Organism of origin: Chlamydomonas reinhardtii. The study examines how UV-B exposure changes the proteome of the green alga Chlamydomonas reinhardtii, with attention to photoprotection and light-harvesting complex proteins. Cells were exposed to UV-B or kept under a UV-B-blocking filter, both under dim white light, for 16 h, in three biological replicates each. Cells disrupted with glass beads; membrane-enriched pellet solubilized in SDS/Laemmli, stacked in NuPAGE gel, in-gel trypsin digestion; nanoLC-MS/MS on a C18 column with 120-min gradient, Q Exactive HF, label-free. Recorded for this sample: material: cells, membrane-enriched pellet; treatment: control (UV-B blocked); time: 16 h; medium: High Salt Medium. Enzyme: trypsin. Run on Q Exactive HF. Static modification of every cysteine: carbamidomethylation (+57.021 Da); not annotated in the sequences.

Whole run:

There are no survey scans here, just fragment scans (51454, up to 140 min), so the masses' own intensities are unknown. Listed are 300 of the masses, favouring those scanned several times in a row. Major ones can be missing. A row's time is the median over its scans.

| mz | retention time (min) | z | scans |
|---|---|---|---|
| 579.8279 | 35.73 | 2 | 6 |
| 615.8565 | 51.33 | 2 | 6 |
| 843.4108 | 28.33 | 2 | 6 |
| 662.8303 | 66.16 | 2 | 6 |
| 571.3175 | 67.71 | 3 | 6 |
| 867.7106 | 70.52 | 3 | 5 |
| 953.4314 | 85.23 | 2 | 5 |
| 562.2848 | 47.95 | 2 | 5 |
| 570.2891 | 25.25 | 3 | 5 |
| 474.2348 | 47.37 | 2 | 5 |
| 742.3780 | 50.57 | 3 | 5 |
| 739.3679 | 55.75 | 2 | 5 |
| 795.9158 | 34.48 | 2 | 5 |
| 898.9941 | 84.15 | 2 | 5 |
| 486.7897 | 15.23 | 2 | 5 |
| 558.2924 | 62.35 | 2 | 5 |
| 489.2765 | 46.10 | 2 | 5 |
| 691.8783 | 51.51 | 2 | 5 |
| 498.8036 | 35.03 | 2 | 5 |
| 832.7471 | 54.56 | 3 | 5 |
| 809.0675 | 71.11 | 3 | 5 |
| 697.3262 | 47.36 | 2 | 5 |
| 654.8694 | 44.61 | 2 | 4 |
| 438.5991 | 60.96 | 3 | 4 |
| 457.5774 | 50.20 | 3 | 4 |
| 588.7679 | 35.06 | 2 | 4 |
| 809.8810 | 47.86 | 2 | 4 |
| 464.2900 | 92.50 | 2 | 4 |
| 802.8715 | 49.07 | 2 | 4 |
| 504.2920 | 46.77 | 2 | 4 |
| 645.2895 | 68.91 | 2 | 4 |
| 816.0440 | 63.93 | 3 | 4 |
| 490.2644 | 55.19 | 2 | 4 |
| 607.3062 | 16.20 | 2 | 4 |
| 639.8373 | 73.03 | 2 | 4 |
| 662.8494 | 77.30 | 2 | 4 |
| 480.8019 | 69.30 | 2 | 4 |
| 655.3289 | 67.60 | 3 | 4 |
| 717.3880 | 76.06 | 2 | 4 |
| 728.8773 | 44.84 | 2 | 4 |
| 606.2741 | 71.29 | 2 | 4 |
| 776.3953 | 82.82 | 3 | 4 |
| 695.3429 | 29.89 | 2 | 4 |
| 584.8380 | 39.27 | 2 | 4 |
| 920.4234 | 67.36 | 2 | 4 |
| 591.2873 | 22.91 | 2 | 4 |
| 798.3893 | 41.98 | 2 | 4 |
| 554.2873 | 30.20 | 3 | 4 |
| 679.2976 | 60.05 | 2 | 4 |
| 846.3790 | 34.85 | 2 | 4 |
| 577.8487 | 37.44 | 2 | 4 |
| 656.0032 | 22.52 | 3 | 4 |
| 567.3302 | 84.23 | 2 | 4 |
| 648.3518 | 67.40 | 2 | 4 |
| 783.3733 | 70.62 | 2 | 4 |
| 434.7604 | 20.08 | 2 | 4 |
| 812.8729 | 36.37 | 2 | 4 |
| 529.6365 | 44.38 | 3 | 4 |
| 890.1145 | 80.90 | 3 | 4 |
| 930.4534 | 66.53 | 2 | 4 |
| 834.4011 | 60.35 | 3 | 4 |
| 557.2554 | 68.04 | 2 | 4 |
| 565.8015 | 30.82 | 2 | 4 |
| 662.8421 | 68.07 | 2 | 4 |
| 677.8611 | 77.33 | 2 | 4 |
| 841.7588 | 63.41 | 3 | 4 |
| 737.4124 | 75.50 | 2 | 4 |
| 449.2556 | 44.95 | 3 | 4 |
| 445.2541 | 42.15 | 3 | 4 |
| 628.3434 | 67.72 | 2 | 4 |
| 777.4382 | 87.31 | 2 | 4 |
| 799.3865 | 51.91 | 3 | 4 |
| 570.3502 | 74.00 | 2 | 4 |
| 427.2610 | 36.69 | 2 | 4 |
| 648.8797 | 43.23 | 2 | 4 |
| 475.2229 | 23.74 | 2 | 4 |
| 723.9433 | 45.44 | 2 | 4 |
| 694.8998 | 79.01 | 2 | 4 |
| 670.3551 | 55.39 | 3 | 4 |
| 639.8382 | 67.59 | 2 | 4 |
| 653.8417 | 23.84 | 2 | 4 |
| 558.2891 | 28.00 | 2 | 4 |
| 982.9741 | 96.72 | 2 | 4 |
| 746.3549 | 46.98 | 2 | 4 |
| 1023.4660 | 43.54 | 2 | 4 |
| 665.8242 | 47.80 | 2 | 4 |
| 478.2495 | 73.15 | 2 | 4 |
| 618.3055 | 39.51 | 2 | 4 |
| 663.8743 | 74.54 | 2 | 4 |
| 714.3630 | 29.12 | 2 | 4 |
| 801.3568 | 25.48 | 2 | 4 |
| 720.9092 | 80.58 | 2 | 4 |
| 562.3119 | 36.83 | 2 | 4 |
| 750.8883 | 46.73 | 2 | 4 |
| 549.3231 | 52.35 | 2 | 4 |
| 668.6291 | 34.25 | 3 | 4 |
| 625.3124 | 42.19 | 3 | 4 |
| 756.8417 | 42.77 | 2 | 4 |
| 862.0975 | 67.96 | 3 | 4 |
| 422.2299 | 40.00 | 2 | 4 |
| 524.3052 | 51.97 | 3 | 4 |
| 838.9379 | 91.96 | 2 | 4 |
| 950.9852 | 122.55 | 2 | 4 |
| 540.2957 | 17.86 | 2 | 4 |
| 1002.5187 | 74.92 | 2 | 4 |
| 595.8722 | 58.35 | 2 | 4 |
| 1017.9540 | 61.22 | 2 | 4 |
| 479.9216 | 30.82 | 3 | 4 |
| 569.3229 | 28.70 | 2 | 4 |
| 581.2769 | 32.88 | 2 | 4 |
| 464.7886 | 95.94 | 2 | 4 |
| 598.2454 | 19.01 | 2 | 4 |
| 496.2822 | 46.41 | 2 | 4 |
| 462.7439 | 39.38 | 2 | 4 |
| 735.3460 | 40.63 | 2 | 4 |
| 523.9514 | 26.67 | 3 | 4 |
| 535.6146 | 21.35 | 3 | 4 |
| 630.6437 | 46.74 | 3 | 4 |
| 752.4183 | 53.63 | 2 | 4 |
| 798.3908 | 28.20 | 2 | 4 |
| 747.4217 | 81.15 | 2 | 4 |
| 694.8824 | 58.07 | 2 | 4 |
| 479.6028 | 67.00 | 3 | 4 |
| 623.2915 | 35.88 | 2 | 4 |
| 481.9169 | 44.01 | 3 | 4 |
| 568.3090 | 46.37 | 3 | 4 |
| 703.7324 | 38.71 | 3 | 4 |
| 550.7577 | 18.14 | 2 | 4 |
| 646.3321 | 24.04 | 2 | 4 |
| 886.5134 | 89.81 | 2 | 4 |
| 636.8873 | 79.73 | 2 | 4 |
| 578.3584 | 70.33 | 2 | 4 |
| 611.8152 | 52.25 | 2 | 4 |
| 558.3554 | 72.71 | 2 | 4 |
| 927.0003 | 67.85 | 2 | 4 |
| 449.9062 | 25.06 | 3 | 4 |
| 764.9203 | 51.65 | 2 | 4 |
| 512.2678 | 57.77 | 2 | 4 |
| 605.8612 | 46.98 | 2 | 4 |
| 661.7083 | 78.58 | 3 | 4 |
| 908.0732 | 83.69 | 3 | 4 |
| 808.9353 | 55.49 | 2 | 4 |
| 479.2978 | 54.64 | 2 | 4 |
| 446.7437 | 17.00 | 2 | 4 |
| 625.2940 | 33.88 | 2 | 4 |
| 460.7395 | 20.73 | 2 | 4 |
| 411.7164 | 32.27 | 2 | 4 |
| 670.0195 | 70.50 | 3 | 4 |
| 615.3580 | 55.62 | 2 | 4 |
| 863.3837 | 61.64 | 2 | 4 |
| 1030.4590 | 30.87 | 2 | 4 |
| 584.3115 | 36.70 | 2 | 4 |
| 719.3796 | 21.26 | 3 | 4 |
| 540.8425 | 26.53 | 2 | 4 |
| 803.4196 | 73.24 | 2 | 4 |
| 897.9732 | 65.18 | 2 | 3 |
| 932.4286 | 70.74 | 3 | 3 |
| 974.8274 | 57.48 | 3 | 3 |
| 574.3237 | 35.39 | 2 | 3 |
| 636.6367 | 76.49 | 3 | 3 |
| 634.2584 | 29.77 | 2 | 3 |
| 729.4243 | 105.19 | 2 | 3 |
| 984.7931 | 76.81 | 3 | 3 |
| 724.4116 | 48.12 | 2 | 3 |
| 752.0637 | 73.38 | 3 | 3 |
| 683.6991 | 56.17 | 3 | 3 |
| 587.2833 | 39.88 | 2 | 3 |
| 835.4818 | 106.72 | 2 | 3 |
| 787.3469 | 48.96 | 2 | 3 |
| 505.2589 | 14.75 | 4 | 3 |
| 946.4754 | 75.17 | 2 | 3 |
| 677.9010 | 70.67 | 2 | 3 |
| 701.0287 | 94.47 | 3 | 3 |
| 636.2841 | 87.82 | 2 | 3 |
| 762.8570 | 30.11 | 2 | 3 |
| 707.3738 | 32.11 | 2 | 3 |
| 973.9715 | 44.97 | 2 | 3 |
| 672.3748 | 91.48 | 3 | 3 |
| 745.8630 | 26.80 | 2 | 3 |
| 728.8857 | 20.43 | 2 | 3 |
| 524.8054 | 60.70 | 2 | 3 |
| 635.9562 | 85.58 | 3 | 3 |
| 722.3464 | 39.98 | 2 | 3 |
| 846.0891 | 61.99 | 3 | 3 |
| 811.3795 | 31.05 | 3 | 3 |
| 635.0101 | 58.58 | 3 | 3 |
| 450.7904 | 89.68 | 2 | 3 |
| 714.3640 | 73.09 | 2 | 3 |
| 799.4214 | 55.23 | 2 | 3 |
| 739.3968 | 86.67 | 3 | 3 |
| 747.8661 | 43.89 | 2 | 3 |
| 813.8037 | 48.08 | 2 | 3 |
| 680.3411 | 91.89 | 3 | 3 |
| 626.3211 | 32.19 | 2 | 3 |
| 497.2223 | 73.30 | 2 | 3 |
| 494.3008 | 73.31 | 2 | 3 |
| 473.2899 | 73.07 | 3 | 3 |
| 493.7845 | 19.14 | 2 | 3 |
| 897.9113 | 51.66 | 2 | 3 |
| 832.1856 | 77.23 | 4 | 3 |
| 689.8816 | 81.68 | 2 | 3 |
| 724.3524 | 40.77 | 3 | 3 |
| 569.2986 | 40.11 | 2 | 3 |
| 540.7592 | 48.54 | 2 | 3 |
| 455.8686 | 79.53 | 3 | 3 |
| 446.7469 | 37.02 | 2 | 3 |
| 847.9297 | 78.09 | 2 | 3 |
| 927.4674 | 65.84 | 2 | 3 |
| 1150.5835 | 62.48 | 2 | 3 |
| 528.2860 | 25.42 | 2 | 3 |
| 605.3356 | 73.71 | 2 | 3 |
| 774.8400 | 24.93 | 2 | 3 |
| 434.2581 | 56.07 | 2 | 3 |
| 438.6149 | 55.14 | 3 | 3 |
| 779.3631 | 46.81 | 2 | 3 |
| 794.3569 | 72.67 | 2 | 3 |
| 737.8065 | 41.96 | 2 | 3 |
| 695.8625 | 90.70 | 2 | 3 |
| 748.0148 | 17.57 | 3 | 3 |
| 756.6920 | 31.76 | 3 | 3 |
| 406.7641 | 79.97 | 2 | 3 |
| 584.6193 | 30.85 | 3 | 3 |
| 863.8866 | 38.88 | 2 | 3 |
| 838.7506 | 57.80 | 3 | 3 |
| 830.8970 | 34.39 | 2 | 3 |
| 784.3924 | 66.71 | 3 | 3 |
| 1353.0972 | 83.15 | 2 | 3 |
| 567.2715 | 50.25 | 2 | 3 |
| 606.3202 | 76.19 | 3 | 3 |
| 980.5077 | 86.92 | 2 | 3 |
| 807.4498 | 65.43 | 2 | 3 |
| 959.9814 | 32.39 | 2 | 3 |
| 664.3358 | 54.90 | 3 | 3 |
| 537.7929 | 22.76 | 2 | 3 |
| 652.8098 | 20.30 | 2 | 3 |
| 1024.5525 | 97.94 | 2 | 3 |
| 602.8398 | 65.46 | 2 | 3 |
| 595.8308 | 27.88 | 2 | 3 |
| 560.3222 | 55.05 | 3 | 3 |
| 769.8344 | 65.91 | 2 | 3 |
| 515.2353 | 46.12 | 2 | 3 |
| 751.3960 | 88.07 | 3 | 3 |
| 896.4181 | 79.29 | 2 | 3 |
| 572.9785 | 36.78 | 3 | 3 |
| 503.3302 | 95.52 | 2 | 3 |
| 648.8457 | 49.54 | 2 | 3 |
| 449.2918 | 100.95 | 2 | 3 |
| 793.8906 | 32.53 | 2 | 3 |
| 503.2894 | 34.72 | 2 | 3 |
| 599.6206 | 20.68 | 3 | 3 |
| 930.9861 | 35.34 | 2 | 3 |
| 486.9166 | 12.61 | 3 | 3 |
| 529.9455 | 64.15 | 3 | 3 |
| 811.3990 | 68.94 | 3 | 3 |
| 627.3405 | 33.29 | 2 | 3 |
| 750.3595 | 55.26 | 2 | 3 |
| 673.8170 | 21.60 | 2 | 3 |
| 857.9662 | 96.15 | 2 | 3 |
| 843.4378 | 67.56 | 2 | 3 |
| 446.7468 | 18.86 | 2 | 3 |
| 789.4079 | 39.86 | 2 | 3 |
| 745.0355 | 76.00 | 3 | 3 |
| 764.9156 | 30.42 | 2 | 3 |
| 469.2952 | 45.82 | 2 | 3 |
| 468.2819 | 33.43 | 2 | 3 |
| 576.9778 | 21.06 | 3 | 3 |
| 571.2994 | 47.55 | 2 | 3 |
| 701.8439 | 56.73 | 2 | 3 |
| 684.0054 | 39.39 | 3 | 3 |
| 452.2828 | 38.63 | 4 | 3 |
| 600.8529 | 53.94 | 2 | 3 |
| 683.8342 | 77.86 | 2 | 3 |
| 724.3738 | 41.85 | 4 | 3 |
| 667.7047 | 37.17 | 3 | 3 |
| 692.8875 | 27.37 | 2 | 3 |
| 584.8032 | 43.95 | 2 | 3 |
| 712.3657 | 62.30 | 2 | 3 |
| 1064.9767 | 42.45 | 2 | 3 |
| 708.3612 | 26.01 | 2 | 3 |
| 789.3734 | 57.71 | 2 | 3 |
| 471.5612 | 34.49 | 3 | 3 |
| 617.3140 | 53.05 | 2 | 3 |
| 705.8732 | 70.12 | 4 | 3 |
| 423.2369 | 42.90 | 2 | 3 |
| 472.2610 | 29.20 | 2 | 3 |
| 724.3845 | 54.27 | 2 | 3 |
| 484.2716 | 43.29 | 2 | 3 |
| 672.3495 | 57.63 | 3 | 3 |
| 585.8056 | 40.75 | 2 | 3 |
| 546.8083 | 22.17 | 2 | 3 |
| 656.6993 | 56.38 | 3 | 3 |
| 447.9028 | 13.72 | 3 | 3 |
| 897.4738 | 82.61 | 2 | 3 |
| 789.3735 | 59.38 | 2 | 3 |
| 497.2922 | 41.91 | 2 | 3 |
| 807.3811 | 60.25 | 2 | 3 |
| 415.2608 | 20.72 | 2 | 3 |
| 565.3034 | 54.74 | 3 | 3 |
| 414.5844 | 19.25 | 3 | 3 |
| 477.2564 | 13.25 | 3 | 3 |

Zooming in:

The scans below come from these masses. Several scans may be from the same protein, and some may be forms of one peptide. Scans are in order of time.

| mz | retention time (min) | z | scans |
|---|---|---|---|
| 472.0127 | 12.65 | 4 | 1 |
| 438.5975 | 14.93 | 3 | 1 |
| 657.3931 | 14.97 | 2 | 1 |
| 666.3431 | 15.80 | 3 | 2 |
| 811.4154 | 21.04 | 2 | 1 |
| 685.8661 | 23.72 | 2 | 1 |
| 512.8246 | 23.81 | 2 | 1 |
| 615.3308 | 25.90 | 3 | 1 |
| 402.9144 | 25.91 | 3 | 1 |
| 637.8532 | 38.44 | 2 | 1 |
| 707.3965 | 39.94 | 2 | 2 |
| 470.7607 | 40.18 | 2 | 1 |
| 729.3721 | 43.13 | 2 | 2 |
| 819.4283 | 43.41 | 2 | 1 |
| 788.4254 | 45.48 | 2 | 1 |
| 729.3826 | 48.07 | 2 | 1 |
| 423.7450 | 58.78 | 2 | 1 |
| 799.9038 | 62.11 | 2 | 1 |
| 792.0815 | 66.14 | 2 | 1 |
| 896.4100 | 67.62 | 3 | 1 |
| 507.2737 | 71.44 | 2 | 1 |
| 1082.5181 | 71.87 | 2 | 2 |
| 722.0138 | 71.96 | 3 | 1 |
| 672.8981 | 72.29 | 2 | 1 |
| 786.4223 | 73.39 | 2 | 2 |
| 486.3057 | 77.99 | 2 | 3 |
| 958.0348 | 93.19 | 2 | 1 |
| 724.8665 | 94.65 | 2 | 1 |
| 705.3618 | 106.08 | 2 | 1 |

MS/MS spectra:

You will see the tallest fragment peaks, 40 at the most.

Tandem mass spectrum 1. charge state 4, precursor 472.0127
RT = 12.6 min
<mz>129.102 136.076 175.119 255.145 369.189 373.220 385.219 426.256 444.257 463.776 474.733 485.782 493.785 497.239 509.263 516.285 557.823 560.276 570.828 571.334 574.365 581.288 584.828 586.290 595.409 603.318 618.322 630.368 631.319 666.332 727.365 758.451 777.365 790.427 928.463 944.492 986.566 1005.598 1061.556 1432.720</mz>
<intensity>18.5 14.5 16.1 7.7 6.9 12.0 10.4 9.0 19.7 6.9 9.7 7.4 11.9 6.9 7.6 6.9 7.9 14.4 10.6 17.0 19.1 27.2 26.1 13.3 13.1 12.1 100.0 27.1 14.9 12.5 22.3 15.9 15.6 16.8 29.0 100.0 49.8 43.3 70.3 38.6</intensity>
Top hit: ARKPVTPTPGYVSSATPR, probable
From: Uncharacterized protein (CHLRE_01g004400v5, A8JG05)
What each peak is:
175.119	y1
373.220	y3
444.257	y4
618.322	y6
426.256	b8(2+)
584.828	b11(2+)
255.145	y2-NH3
136.076	immonium Y

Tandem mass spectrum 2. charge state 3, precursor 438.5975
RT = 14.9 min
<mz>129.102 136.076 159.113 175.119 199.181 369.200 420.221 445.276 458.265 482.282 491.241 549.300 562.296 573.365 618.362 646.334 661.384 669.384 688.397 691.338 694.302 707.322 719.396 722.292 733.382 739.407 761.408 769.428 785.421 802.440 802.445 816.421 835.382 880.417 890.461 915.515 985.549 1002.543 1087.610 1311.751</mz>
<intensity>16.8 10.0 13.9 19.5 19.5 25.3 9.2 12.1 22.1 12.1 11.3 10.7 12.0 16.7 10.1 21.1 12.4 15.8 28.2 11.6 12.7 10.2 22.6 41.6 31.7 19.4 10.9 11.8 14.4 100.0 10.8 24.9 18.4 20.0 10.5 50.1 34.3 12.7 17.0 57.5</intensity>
Top hit: LLTAINDKVQAK, confident
From: shikimate kinase (CHLRE_10g436350v5, A0A2K3DA77)
What each peak is:
445.276	y4
573.365	y5
688.397	y6
802.440	y7
458.265	y8(2+)
1087.610	y10
129.102	y1-H2O
785.421	y7-NH3
199.181	a2

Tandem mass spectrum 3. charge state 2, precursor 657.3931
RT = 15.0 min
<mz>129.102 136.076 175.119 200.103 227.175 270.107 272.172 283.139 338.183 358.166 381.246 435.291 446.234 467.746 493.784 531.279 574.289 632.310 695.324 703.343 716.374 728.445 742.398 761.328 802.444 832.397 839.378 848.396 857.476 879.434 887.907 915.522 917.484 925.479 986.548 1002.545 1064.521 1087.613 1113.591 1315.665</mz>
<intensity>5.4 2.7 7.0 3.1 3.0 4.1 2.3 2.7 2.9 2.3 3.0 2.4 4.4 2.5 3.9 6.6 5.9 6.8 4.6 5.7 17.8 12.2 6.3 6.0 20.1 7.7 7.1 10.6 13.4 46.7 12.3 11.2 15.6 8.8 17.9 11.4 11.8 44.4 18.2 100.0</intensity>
Top hit: LLTAINDKVQAK, probable
From: shikimate kinase (CHLRE_10g436350v5, A0A2K3DA77)
What each peak is:
802.444	y7
915.522	y8
986.548	y9
493.784	y9(2+)
1087.613	y10
227.175	b2
129.102	y1-H2O
381.246	b4-H2O

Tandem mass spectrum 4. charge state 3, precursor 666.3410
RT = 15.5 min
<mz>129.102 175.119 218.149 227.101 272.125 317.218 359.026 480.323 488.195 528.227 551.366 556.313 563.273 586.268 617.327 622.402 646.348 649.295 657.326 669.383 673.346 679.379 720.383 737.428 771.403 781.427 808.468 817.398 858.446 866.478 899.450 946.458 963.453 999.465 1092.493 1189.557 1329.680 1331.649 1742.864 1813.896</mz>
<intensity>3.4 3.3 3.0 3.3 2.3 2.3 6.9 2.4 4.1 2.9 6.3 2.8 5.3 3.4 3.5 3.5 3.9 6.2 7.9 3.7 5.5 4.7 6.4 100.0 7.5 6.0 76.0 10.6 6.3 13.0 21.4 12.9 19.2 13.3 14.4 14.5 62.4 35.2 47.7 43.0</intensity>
Top hit: RPLLAADAPEGADM(+15.99)QQVAK, confident
From: shikimate kinase (CHLRE_10g436350v5, A0A2K3DA77)
What each peak is:
218.149	y2
317.218	y3
963.453	y9
1092.493	y10
1189.557	y11
480.323	b4
551.366	b5
622.402	b6
737.428	b7
808.468	b8
129.102	y1-H2O
556.313	y5-NH3
771.403	y7-CH4SO
899.450	y9-CH4SO
586.268	y11-H2O(2+)
175.119	b3-H2O(2+)
227.101	int. PE

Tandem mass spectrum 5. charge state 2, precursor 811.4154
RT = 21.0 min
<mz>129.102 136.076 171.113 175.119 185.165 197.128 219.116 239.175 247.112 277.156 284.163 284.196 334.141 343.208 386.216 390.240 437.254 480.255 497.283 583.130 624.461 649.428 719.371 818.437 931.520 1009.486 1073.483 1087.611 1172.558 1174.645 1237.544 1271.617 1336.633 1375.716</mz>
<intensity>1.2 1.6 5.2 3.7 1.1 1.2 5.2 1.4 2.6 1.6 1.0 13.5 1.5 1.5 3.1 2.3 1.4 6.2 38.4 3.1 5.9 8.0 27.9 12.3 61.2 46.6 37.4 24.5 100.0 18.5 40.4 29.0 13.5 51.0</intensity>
Top hit: M(+15.99)VSNSGVLVGTATVDR, confident
From: Uncharacterized protein (CHLRE_01g019600v5, A8HPS9)
What each peak is:
175.119	y1
719.371	y7
818.437	y8
931.520	y9
1087.611	y11
1174.645	y12
1375.716	y14
247.112	b2
334.141	b3
219.116	a2

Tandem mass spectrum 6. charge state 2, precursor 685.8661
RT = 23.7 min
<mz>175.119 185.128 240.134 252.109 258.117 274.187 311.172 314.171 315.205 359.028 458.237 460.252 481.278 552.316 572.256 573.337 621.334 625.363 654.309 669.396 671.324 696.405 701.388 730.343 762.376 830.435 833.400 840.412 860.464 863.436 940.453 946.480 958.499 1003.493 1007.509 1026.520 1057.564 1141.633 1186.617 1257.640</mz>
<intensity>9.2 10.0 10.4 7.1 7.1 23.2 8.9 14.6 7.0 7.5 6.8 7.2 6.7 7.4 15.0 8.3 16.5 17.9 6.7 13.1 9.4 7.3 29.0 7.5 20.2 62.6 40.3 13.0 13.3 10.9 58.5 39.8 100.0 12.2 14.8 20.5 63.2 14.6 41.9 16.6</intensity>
Top hit: IAEVQEQIADVR, confident
From: Polycystin cation channel PKD1/PKD2 domain-containing protein (CHLRE_17g715300v5, A0A2K3CPX6)
What each peak is:
175.119	y1
274.187	y2
460.252	y4
573.337	y5
701.388	y6
830.435	y7
958.499	y8
1057.564	y9
1186.617	y10
1257.640	y11
185.128	b2
314.171	b3

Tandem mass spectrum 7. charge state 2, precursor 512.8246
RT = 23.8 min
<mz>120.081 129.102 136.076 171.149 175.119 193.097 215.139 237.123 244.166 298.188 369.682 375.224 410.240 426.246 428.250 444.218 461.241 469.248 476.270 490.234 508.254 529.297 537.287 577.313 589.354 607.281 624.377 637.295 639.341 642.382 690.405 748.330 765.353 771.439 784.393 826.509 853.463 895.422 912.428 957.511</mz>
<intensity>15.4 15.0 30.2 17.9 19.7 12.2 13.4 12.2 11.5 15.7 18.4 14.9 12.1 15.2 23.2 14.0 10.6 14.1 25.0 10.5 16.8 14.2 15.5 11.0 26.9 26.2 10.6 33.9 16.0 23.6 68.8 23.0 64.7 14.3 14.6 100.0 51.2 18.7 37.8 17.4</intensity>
Top hit: VVAILTPSPK, confident
From: RNB domain-containing protein (CHLRE_03g208100v5, A0A2K3DYW2)
What each peak is:
244.166	y2
428.250	y4
529.297	y5
642.382	y6
826.509	y8
129.102	y1-H2O
410.240	y4-H2O
624.377	y6-H2O
171.149	a2

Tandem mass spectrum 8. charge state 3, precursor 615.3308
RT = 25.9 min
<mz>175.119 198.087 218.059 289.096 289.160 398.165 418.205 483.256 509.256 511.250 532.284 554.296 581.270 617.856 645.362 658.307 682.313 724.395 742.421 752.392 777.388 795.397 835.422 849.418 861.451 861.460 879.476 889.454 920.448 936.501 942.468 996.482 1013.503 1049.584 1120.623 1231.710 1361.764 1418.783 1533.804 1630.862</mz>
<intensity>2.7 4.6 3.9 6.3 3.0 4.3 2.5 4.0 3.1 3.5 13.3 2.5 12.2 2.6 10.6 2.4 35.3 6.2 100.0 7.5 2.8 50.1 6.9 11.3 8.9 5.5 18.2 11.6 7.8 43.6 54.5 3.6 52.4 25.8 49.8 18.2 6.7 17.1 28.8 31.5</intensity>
Top hit: VNPN(+0.98)GGAIALGHPLGATGAR, probable / VN(+0.98)PNGGAIALGHPLGATGAR, unlikely
From: acetyl-CoA C-acyltransferase (CHLRE_17g723650v5, A8J6J6)
What each peak is, assuming the first:
175.119	y1
532.284	y6
645.362	y7
742.421	y8
879.476	y9
936.501	y10
1049.584	y11
1120.623	y12
1361.764	y15
1418.783	y16
1533.804	y17
1630.862	y18
795.397	b9
861.460	y9-H2O
777.388	b9-H2O
398.165	int. PN(+0.98)GGA
511.250	int. PN(+0.98)GGAI

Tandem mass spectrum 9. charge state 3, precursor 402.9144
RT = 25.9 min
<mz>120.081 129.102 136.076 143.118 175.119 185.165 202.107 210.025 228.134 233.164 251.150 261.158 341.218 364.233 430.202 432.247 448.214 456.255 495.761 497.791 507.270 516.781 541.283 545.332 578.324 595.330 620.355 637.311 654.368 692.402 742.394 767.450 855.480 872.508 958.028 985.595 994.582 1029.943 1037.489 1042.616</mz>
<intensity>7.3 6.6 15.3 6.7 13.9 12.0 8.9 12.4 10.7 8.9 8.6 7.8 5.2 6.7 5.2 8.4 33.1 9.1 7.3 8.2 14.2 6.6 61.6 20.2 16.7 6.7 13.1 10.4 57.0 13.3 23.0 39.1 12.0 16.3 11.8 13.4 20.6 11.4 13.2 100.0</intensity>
Top hit: VIGGLLLHQTR, confident
From: Polycystin cation channel PKD1/PKD2 domain-containing protein (CHLRE_17g715300v5, A0A2K3CPX6)
What each peak is:
175.119	y1
541.283	y4
654.368	y5
767.450	y6
994.582	y9
497.791	y9(2+)
545.332	y10-H2O(2+)
185.165	a2
228.134	int. IGG
341.218	int. IGGL
364.233	int. LLH
Further peaks fit a co-eluting peptide: YGIIFRPSPR, charge 3, m/z 402.56; its peaks: y4 456.255, y7 872.508, y8 985.595, y9 1042.616

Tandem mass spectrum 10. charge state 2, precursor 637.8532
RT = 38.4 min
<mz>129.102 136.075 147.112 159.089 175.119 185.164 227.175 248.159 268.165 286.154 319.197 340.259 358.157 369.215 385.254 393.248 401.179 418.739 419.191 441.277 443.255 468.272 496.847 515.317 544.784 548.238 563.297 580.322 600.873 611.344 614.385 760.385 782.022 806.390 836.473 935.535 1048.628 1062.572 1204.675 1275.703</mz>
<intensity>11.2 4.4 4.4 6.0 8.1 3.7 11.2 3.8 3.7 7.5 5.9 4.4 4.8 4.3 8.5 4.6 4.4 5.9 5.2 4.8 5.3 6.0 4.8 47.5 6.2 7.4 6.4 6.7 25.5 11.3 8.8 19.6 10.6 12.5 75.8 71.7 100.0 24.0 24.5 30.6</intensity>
Top hit: (+27.99)-FKDEIVPVATK, probable
From: acetyl-CoA C-acyltransferase (CHLRE_17g723650v5, A8J6J6)
What each peak is:
147.112	y1
248.159	y2
319.197	y3
515.317	y5
614.385	y6
419.191	b3
548.238	b4
760.385	b6
129.102	y1-H2O
286.154	b2-H2O
401.179	b3-H2O

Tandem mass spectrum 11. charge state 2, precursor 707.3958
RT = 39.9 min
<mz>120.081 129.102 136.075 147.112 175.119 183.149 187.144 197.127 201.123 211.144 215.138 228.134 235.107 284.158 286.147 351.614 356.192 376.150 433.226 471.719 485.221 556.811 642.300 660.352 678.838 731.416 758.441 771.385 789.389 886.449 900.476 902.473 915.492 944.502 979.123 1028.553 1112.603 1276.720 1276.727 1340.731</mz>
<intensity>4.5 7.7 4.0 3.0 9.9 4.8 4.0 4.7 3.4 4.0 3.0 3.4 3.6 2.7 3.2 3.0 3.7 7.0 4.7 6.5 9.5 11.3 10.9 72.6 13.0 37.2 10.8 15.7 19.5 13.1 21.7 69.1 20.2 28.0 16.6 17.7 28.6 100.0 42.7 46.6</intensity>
Top hit: ITSPLLEPSSIEK, confident
From: Proteasome subunit alpha type (CHLRE_17g724350v5, A8J6K9)
What each peak is:
147.112	y1
660.352	y6
789.389	y7
902.473	y8
1112.603	y10
556.811	y10(2+)
215.138	b2
129.102	y1-H2O
771.385	y7-H2O
197.127	b2-H2O
284.158	b3-H2O
187.144	a2

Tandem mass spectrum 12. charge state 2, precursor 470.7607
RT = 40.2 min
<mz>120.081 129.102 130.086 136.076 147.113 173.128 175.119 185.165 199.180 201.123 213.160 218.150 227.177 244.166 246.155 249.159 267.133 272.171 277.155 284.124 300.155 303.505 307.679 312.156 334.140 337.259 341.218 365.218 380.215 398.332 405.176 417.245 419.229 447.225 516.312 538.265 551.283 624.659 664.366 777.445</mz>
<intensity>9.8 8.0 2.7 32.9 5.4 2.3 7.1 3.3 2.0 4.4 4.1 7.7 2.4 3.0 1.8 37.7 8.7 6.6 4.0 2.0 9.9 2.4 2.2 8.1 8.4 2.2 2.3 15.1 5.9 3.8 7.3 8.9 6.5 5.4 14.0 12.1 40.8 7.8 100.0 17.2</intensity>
Top hit: YLLGEFAK, confident
From: prolycopene isomerase (CHLRE_16g651923v5, A0A2K3CSZ6)
What each peak is:
147.113	y1
218.150	y2
365.218	y3
551.283	y5
664.366	y6
777.445	y7
277.155	b2
129.102	y1-H2O
130.086	y1-NH3
201.123	y2-NH3
249.159	a2
199.180	int. LL-CO
227.177	int. LL
300.155	int. LGE
334.140	int. GEF
405.176	int. GEFA
447.225	int. LGEF
120.081	immonium F
136.076	immonium Y

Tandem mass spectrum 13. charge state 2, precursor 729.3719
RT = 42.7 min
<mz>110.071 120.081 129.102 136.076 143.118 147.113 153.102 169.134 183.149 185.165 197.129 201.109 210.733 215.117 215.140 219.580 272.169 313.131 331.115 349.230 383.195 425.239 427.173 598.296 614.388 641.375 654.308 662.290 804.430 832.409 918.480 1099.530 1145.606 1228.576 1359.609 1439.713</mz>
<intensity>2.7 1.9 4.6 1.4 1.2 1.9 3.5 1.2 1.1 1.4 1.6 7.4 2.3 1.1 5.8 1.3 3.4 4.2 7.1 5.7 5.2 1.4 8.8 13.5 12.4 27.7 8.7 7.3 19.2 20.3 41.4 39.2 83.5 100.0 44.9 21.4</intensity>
Top hit: (+27.99)-HFGGINYPVGGVGR, unlikely
From: prolycopene isomerase (CHLRE_16g651923v5, A0A2K3CSZ6), if the peptide is right
What each peak is:
641.375	y7
804.430	y8
918.480	y9
1145.606	y12
313.131	b2
427.173	b4
654.308	b6
215.117	y2-NH3
110.071	immonium H
120.081	immonium F
136.076	immonium Y

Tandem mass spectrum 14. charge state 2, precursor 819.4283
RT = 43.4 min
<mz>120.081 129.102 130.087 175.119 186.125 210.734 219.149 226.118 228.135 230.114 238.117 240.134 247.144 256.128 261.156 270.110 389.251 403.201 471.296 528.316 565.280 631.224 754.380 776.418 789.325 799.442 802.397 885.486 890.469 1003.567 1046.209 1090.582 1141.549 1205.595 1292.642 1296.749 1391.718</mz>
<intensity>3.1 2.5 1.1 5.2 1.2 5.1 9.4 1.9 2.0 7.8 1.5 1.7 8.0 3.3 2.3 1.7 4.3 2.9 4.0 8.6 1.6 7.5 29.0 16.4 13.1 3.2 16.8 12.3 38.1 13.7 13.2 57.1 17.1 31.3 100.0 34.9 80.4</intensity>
Top hit: FVVSDSLNSNSVTLR, confident
From: Protein kinase domain-containing protein (CHLRE_13g566450v5, A0A2K3CZC6)
What each peak is:
175.119	y1
389.251	y3
776.418	y7
890.469	y8
1090.582	y10
1205.595	y11
1292.642	y12
1391.718	y13
247.144	b2
471.296	y4-NH3
219.149	a2
228.135	int. LN
120.081	immonium F

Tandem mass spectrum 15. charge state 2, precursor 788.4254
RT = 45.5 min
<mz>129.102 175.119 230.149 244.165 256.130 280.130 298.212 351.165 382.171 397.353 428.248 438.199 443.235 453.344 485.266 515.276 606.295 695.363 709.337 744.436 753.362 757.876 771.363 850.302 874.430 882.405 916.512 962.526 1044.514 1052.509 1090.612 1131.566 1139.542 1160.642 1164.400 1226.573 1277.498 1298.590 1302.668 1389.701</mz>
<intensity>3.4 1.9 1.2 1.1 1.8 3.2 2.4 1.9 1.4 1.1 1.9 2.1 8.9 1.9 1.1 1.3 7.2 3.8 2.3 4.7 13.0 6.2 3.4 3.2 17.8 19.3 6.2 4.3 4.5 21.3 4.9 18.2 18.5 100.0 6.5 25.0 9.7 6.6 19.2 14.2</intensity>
Top hit: LLAFSGLGGSASSPSPK, probable
From: Tubulin binding cofactor C domain-containing protein 1 (TBCCd1, C6EWZ9)
What each peak is:
244.165	y2
428.248	y4
515.276	y5
874.430	y10
1044.514	y12
1131.566	y13
298.212	b3
129.102	y1-H2O

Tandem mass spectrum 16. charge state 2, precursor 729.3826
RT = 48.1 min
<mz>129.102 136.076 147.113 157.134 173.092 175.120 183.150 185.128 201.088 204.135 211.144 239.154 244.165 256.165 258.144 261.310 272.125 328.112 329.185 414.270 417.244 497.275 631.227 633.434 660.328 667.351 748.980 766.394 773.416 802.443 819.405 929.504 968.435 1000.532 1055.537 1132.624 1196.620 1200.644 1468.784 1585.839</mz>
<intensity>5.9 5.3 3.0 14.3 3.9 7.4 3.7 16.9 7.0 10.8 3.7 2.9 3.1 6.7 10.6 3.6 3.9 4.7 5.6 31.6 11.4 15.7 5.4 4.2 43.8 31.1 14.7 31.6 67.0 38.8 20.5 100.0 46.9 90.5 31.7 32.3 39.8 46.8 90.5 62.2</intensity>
Top hit: SGLAEAGVLGADLER, confident
From: RNB domain-containing protein (CHLRE_03g208100v5, A0A2K3DYW2)
What each peak is:
175.120	y1
417.244	y3
660.328	y6
773.416	y7
929.504	y9
1000.532	y10
1200.644	y12
258.144	b3
329.185	b4
667.351	b8-H2O
157.134	int. LA-CO
173.092	int. AE-CO
185.128	int. LA
201.088	int. AE
272.125	int. AEA

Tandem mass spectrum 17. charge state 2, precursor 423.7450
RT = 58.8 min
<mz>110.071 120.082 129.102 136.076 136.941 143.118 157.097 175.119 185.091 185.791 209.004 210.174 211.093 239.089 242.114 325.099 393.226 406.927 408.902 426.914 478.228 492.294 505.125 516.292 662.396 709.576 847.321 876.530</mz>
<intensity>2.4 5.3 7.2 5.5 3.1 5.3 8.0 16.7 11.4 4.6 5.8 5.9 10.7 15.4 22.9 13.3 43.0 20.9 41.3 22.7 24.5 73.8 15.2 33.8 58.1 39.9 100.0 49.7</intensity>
Top hit: SPLGVAFR, probable / SPGLVAFR, unlikely
From: SRCR domain-containing protein (CHLRE_08g383400v5, A0A2K3DI82)
What each peak is, assuming the first:
175.119	y1
393.226	y3
492.294	y4
662.396	y6
185.091	b2
157.097	a2
120.082	immonium F

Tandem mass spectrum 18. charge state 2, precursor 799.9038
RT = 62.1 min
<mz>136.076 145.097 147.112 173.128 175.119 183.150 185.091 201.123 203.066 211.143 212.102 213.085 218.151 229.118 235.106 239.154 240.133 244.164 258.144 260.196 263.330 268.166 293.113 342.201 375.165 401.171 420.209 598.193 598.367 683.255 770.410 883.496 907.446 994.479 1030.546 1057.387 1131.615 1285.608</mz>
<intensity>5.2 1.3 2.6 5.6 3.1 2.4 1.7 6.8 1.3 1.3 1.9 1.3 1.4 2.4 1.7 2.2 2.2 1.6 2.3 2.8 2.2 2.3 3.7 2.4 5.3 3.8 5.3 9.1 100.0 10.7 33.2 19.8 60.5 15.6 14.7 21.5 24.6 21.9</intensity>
Top hit: SLLGSFSPNYISDAK, confident
From: Polycystin cation channel PKD1/PKD2 domain-containing protein (CHLRE_17g715300v5, A0A2K3CPX6)
What each peak is:
147.112	y1
218.151	y2
420.209	y4
907.446	y8
994.479	y9
1285.608	y12
201.123	b2
173.128	a2
240.133	int. LGS-H2O
258.144	int. LGS
375.165	int. PNY
136.076	immonium Y
Further peaks fit a co-eluting peptide: TAYETFLGDPVNLR, charge 2, m/z 798.41; its peaks: y1 175.119, y5 598.367, y7 770.410, y8 883.496, y10 1131.615

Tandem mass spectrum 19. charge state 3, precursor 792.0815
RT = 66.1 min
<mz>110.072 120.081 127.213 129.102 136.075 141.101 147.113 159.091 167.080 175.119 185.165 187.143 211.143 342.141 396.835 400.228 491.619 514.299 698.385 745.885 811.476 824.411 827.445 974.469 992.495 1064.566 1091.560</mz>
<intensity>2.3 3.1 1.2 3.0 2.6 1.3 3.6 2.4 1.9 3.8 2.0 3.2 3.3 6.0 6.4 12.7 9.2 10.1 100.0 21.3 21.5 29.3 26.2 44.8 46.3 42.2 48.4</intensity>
Top hit: ESWRPPAPAVLDN(+0.98)GALPSPLER as its M+1 isotope, possible / ESWRPPAPAVLDNGALPSPLER as its M+2 isotope, unlikely
From: Protein arginine N-methyltransferase (CHLRE_03g176550v5, A0A2K3DXG2)
What each peak is, assuming the first:
175.119	y1
514.299	y4
698.385	y6
811.476	y7
824.411	b7
992.495	b9
1091.560	b10
211.143	int. LP
159.091	immonium W

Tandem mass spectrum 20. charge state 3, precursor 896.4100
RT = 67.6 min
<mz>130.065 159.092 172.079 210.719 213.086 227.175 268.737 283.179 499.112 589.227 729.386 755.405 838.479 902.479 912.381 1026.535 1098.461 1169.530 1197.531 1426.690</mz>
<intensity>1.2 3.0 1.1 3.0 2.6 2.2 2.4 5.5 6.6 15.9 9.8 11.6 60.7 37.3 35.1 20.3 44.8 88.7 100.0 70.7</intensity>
Top hit: DRPNANDEWVPDNFDPAAVELM(+15.99)R, possible
From: Glycerol-3-phosphate acyltransferase, chloroplastic (CHLRE_02g143000v5, A0A2K3E3Z9), if the peptide is right
What each peak is:
902.479	y8
912.381	b8
1098.461	b9
1197.531	b10
838.479	y8-CH4SO
1426.690	y13-CH4SO
1169.530	a10
213.086	int. PD
589.227	int. PDNFD
159.092	immonium W

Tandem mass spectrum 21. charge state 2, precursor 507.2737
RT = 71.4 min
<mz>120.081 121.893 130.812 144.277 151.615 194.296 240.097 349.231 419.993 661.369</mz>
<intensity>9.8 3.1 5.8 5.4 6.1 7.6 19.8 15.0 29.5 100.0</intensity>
Top hit: (-17.03)-QQLPELFR, probable
From: Acyl-CoA dehydrogenase (CHLRE_16g675850v5, A0A2K3CVE5)
What each peak is:
661.369	y5
240.097	b2
120.081	immonium F

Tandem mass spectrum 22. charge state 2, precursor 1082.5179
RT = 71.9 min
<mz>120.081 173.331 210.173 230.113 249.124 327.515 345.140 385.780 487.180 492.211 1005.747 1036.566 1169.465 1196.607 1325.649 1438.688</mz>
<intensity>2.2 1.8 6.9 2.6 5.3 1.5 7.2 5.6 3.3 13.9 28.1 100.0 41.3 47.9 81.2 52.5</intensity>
Top hit: FTQDYAIECPSTGSLFSLK, probable
From: Uncharacterized protein (CHLRE_09g411200v5, A8J4Q7)
What each peak is:
1036.566	y10
1196.607	y11
1325.649	y12
249.124	b2
492.211	b4
230.113	int. TQ
345.140	int. TQD
120.081	immonium F

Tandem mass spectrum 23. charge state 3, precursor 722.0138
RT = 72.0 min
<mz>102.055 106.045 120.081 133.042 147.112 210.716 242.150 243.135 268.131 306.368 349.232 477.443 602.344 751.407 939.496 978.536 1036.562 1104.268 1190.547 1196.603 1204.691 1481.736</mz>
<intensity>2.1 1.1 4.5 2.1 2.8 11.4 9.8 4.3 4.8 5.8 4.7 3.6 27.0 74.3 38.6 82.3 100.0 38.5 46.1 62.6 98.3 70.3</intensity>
Top hit: FTQDYAIECPSTGSLFSLK, possible
From: Uncharacterized protein (CHLRE_09g411200v5, A8J4Q7), if the peptide is right
What each peak is:
147.112	y1
939.496	y9
1036.562	y10
1196.603	y11
102.055	immonium E
120.081	immonium F
133.042	immonium C(cam)

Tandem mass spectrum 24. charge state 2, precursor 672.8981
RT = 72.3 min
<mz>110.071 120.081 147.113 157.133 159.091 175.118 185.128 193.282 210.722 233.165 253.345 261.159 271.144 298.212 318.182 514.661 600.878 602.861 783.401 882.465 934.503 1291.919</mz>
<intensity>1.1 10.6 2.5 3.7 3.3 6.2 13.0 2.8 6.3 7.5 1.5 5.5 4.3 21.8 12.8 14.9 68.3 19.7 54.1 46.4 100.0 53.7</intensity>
Top hit: ALLLPTAVFSANK, probable
From: Protein arginine N-methyltransferase (CHLRE_03g176550v5, A0A2K3DXG2)
What each peak is:
147.113	y1
261.159	y2
934.503	y9
185.128	b2
298.212	b3
157.133	a2
318.182	int. AVF
120.081	immonium F

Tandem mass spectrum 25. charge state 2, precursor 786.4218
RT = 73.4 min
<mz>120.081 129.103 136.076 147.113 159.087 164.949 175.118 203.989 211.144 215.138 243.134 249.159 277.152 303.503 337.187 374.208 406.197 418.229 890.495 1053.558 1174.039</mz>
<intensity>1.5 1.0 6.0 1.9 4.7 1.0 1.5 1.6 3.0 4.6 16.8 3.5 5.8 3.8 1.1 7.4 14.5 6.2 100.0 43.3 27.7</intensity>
Top hit: LEYLYPLYVDGVK, confident
From: Polycystin cation channel PKD1/PKD2 domain-containing protein (CHLRE_17g715300v5, A0A2K3CPX6)
What each peak is:
147.113	y1
418.229	y4
890.495	y8
1053.558	y9
243.134	b2
406.197	b3
129.103	y1-H2O
215.138	a2
211.144	int. PL
249.159	int. YL-CO
277.152	int. YL
374.208	int. LYP
136.076	immonium Y

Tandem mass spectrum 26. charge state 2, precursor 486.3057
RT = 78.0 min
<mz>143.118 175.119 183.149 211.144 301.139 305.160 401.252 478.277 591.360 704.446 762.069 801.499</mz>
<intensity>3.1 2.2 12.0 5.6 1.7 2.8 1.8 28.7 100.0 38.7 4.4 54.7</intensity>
Top hit: GLPILGVFR, confident
From: acetyl-CoA C-acyltransferase (CHLRE_17g723650v5, A8J6J6)
What each peak is:
175.119	y1
478.277	y4
591.360	y5
704.446	y6
801.499	y7
401.252	y7(2+)
305.160	y2-NH3
143.118	a2
183.149	int. LP-CO
211.144	int. LP

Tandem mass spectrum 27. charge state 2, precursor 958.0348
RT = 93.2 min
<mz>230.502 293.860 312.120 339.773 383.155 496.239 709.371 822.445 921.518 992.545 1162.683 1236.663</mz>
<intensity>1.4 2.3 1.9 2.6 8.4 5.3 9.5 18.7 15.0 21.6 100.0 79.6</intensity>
Top hit: (-17.03)-QAEALSAVPGPLLVVGTPGR, possible
From: Uncharacterized protein (CHLRE_07g349300v5, A0A2K3DL63), if the peptide is right
What each peak is:
1162.683	y12
312.120	b3
383.155	b4
496.239	b5

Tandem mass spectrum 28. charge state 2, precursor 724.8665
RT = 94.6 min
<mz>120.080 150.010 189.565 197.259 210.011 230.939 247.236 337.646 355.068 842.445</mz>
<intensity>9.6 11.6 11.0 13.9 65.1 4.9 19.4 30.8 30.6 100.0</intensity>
Top hit: unidentified

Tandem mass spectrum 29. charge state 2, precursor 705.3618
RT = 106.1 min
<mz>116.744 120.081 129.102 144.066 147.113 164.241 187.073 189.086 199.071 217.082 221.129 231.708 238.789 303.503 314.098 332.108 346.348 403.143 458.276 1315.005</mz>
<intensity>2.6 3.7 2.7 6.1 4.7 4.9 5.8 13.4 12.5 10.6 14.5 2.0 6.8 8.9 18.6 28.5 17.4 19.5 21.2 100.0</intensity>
Top hit: DTDAADLLSTLFK, probable
From: acetyl-CoA C-acyltransferase (CHLRE_17g723650v5, A8J6J6)
What each peak is:
147.113	y1
217.082	b2
332.108	b3
403.143	b4
129.102	y1-H2O
199.071	b2-H2O
314.098	b3-H2O
189.086	a2
120.081	immonium F

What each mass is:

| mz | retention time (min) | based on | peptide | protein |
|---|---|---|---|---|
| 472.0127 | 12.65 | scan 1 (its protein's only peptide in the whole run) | ARKPVTPTPGYVSSATPR | Uncharacterized protein (A8JG05) (rests on one peptide) |
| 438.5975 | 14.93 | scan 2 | LLTAINDKVQAK | shikimate kinase (A0A2K3DA77) |
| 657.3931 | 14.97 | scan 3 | LLTAINDKVQAK | shikimate kinase (A0A2K3DA77) |
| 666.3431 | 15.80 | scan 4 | RPLLAADAPEGADM(+15.99)QQVAK | shikimate kinase (A0A2K3DA77) |
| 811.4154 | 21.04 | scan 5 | M(+15.99)VSNSGVLVGTATVDR | Uncharacterized protein (A8HPS9) |
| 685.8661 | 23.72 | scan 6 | IAEVQEQIADVR | Polycystin cation channel PKD1/PKD2 domain-containing protein (A0A2K3CPX6) |
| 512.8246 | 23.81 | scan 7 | VVAILTPSPK | RNB domain-containing protein (A0A2K3DYW2) |
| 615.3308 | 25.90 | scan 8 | VNPN(+0.98)GGAIALGHPLGATGAR (site uncertain) | acetyl-CoA C-acyltransferase (A8J6J6) |
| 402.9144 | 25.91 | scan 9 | VIGGLLLHQTR | Polycystin cation channel PKD1/PKD2 domain-containing protein (A0A2K3CPX6) |
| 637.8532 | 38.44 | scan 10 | (+27.99)-FKDEIVPVATK | acetyl-CoA C-acyltransferase (A8J6J6) |
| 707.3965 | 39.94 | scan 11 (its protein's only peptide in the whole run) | ITSPLLEPSSIEK | Proteasome subunit alpha type (A8J6K9) (rests on one peptide) |
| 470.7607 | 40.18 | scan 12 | YLLGEFAK | prolycopene isomerase (A0A2K3CSZ6) |
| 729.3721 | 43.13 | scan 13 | (+27.99)-HFGGINYPVGGVGR (only a guess) | prolycopene isomerase (A0A2K3CSZ6), if the peptide is right |
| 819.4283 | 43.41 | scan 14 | FVVSDSLNSNSVTLR | Protein kinase domain-containing protein (A0A2K3CZC6) |
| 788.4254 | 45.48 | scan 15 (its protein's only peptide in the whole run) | LLAFSGLGGSASSPSPK | TBCCd1 (rests on one peptide) |
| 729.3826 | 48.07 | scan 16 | SGLAEAGVLGADLER | RNB domain-containing protein (A0A2K3DYW2) |
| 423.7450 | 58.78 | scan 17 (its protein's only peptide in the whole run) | SPLGVAFR | SRCR domain-containing protein (A0A2K3DI82) (rests on one peptide) |
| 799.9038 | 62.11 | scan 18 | SLLGSFSPNYISDAK | Polycystin cation channel PKD1/PKD2 domain-containing protein (A0A2K3CPX6) |
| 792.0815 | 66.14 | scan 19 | ESWRPPAPAVLDN(+0.98)GALPSPLER as its M+1 isotope (uncertain) | Protein arginine N-methyltransferase (A0A2K3DXG2) |
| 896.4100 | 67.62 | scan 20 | DRPNANDEWVPDNFDPAAVELM(+15.99)R (uncertain) | Glycerol-3-phosphate acyltransferase, chloroplastic (A0A2K3E3Z9), if the peptide is right |
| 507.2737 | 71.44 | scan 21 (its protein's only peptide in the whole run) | (-17.03)-QQLPELFR | Acyl-CoA dehydrogenase (A0A2K3CVE5) (rests on one peptide) |
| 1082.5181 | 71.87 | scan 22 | FTQDYAIECPSTGSLFSLK | Uncharacterized protein (A8J4Q7) |
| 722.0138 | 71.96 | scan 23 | FTQDYAIECPSTGSLFSLK (uncertain) | Uncharacterized protein (A8J4Q7), if the peptide is right |
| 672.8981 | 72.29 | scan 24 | ALLLPTAVFSANK | Protein arginine N-methyltransferase (A0A2K3DXG2) |
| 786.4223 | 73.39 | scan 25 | LEYLYPLYVDGVK | Polycystin cation channel PKD1/PKD2 domain-containing protein (A0A2K3CPX6) |
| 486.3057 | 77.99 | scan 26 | GLPILGVFR | acetyl-CoA C-acyltransferase (A8J6J6) |
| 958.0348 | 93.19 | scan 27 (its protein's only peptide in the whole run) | (-17.03)-QAEALSAVPGPLLVVGTPGR (uncertain) | Uncharacterized protein (A0A2K3DL63), if the peptide is right (rests on one peptide) |
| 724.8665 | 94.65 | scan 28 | unknown | - |
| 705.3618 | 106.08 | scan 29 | DTDAADLLSTLFK | acetyl-CoA C-acyltransferase (A8J6J6) |

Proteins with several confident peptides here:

- Scans 2, 3 and 4: 2 peptides of shikimate kinase (CHLRE_10g436350v5, A0A2K3DA77). These scans cover residues 221-239 and 282-293 of its 332 residues.
- Scans 6, 9, 18 and 25: 4 peptides of Polycystin cation channel PKD1/PKD2 domain-containing protein (CHLRE_17g715300v5, A0A2K3CPX6). These scans cover residues 507-519, 554-565, 965-975 and 1439-1453 of its 1644 residues.
- Scans 7 and 16: 2 peptides of RNB domain-containing protein (CHLRE_03g208100v5, A0A2K3DYW2). These scans cover residues 304-313 and 782-796 of its 1136 residues.
- Scans 8, 10, 26 and 29: 4 peptides of acetyl-CoA C-acyltransferase (CHLRE_17g723650v5, A8J6J6). These scans cover residues 69-81, 231-241, 310-318 and 379-398 of its 461 residues.
- Scans 19 and 24: 2 peptides of Protein arginine N-methyltransferase (CHLRE_03g176550v5, A0A2K3DXG2). These scans cover residues 47-68 and 230-242 of its 705 residues.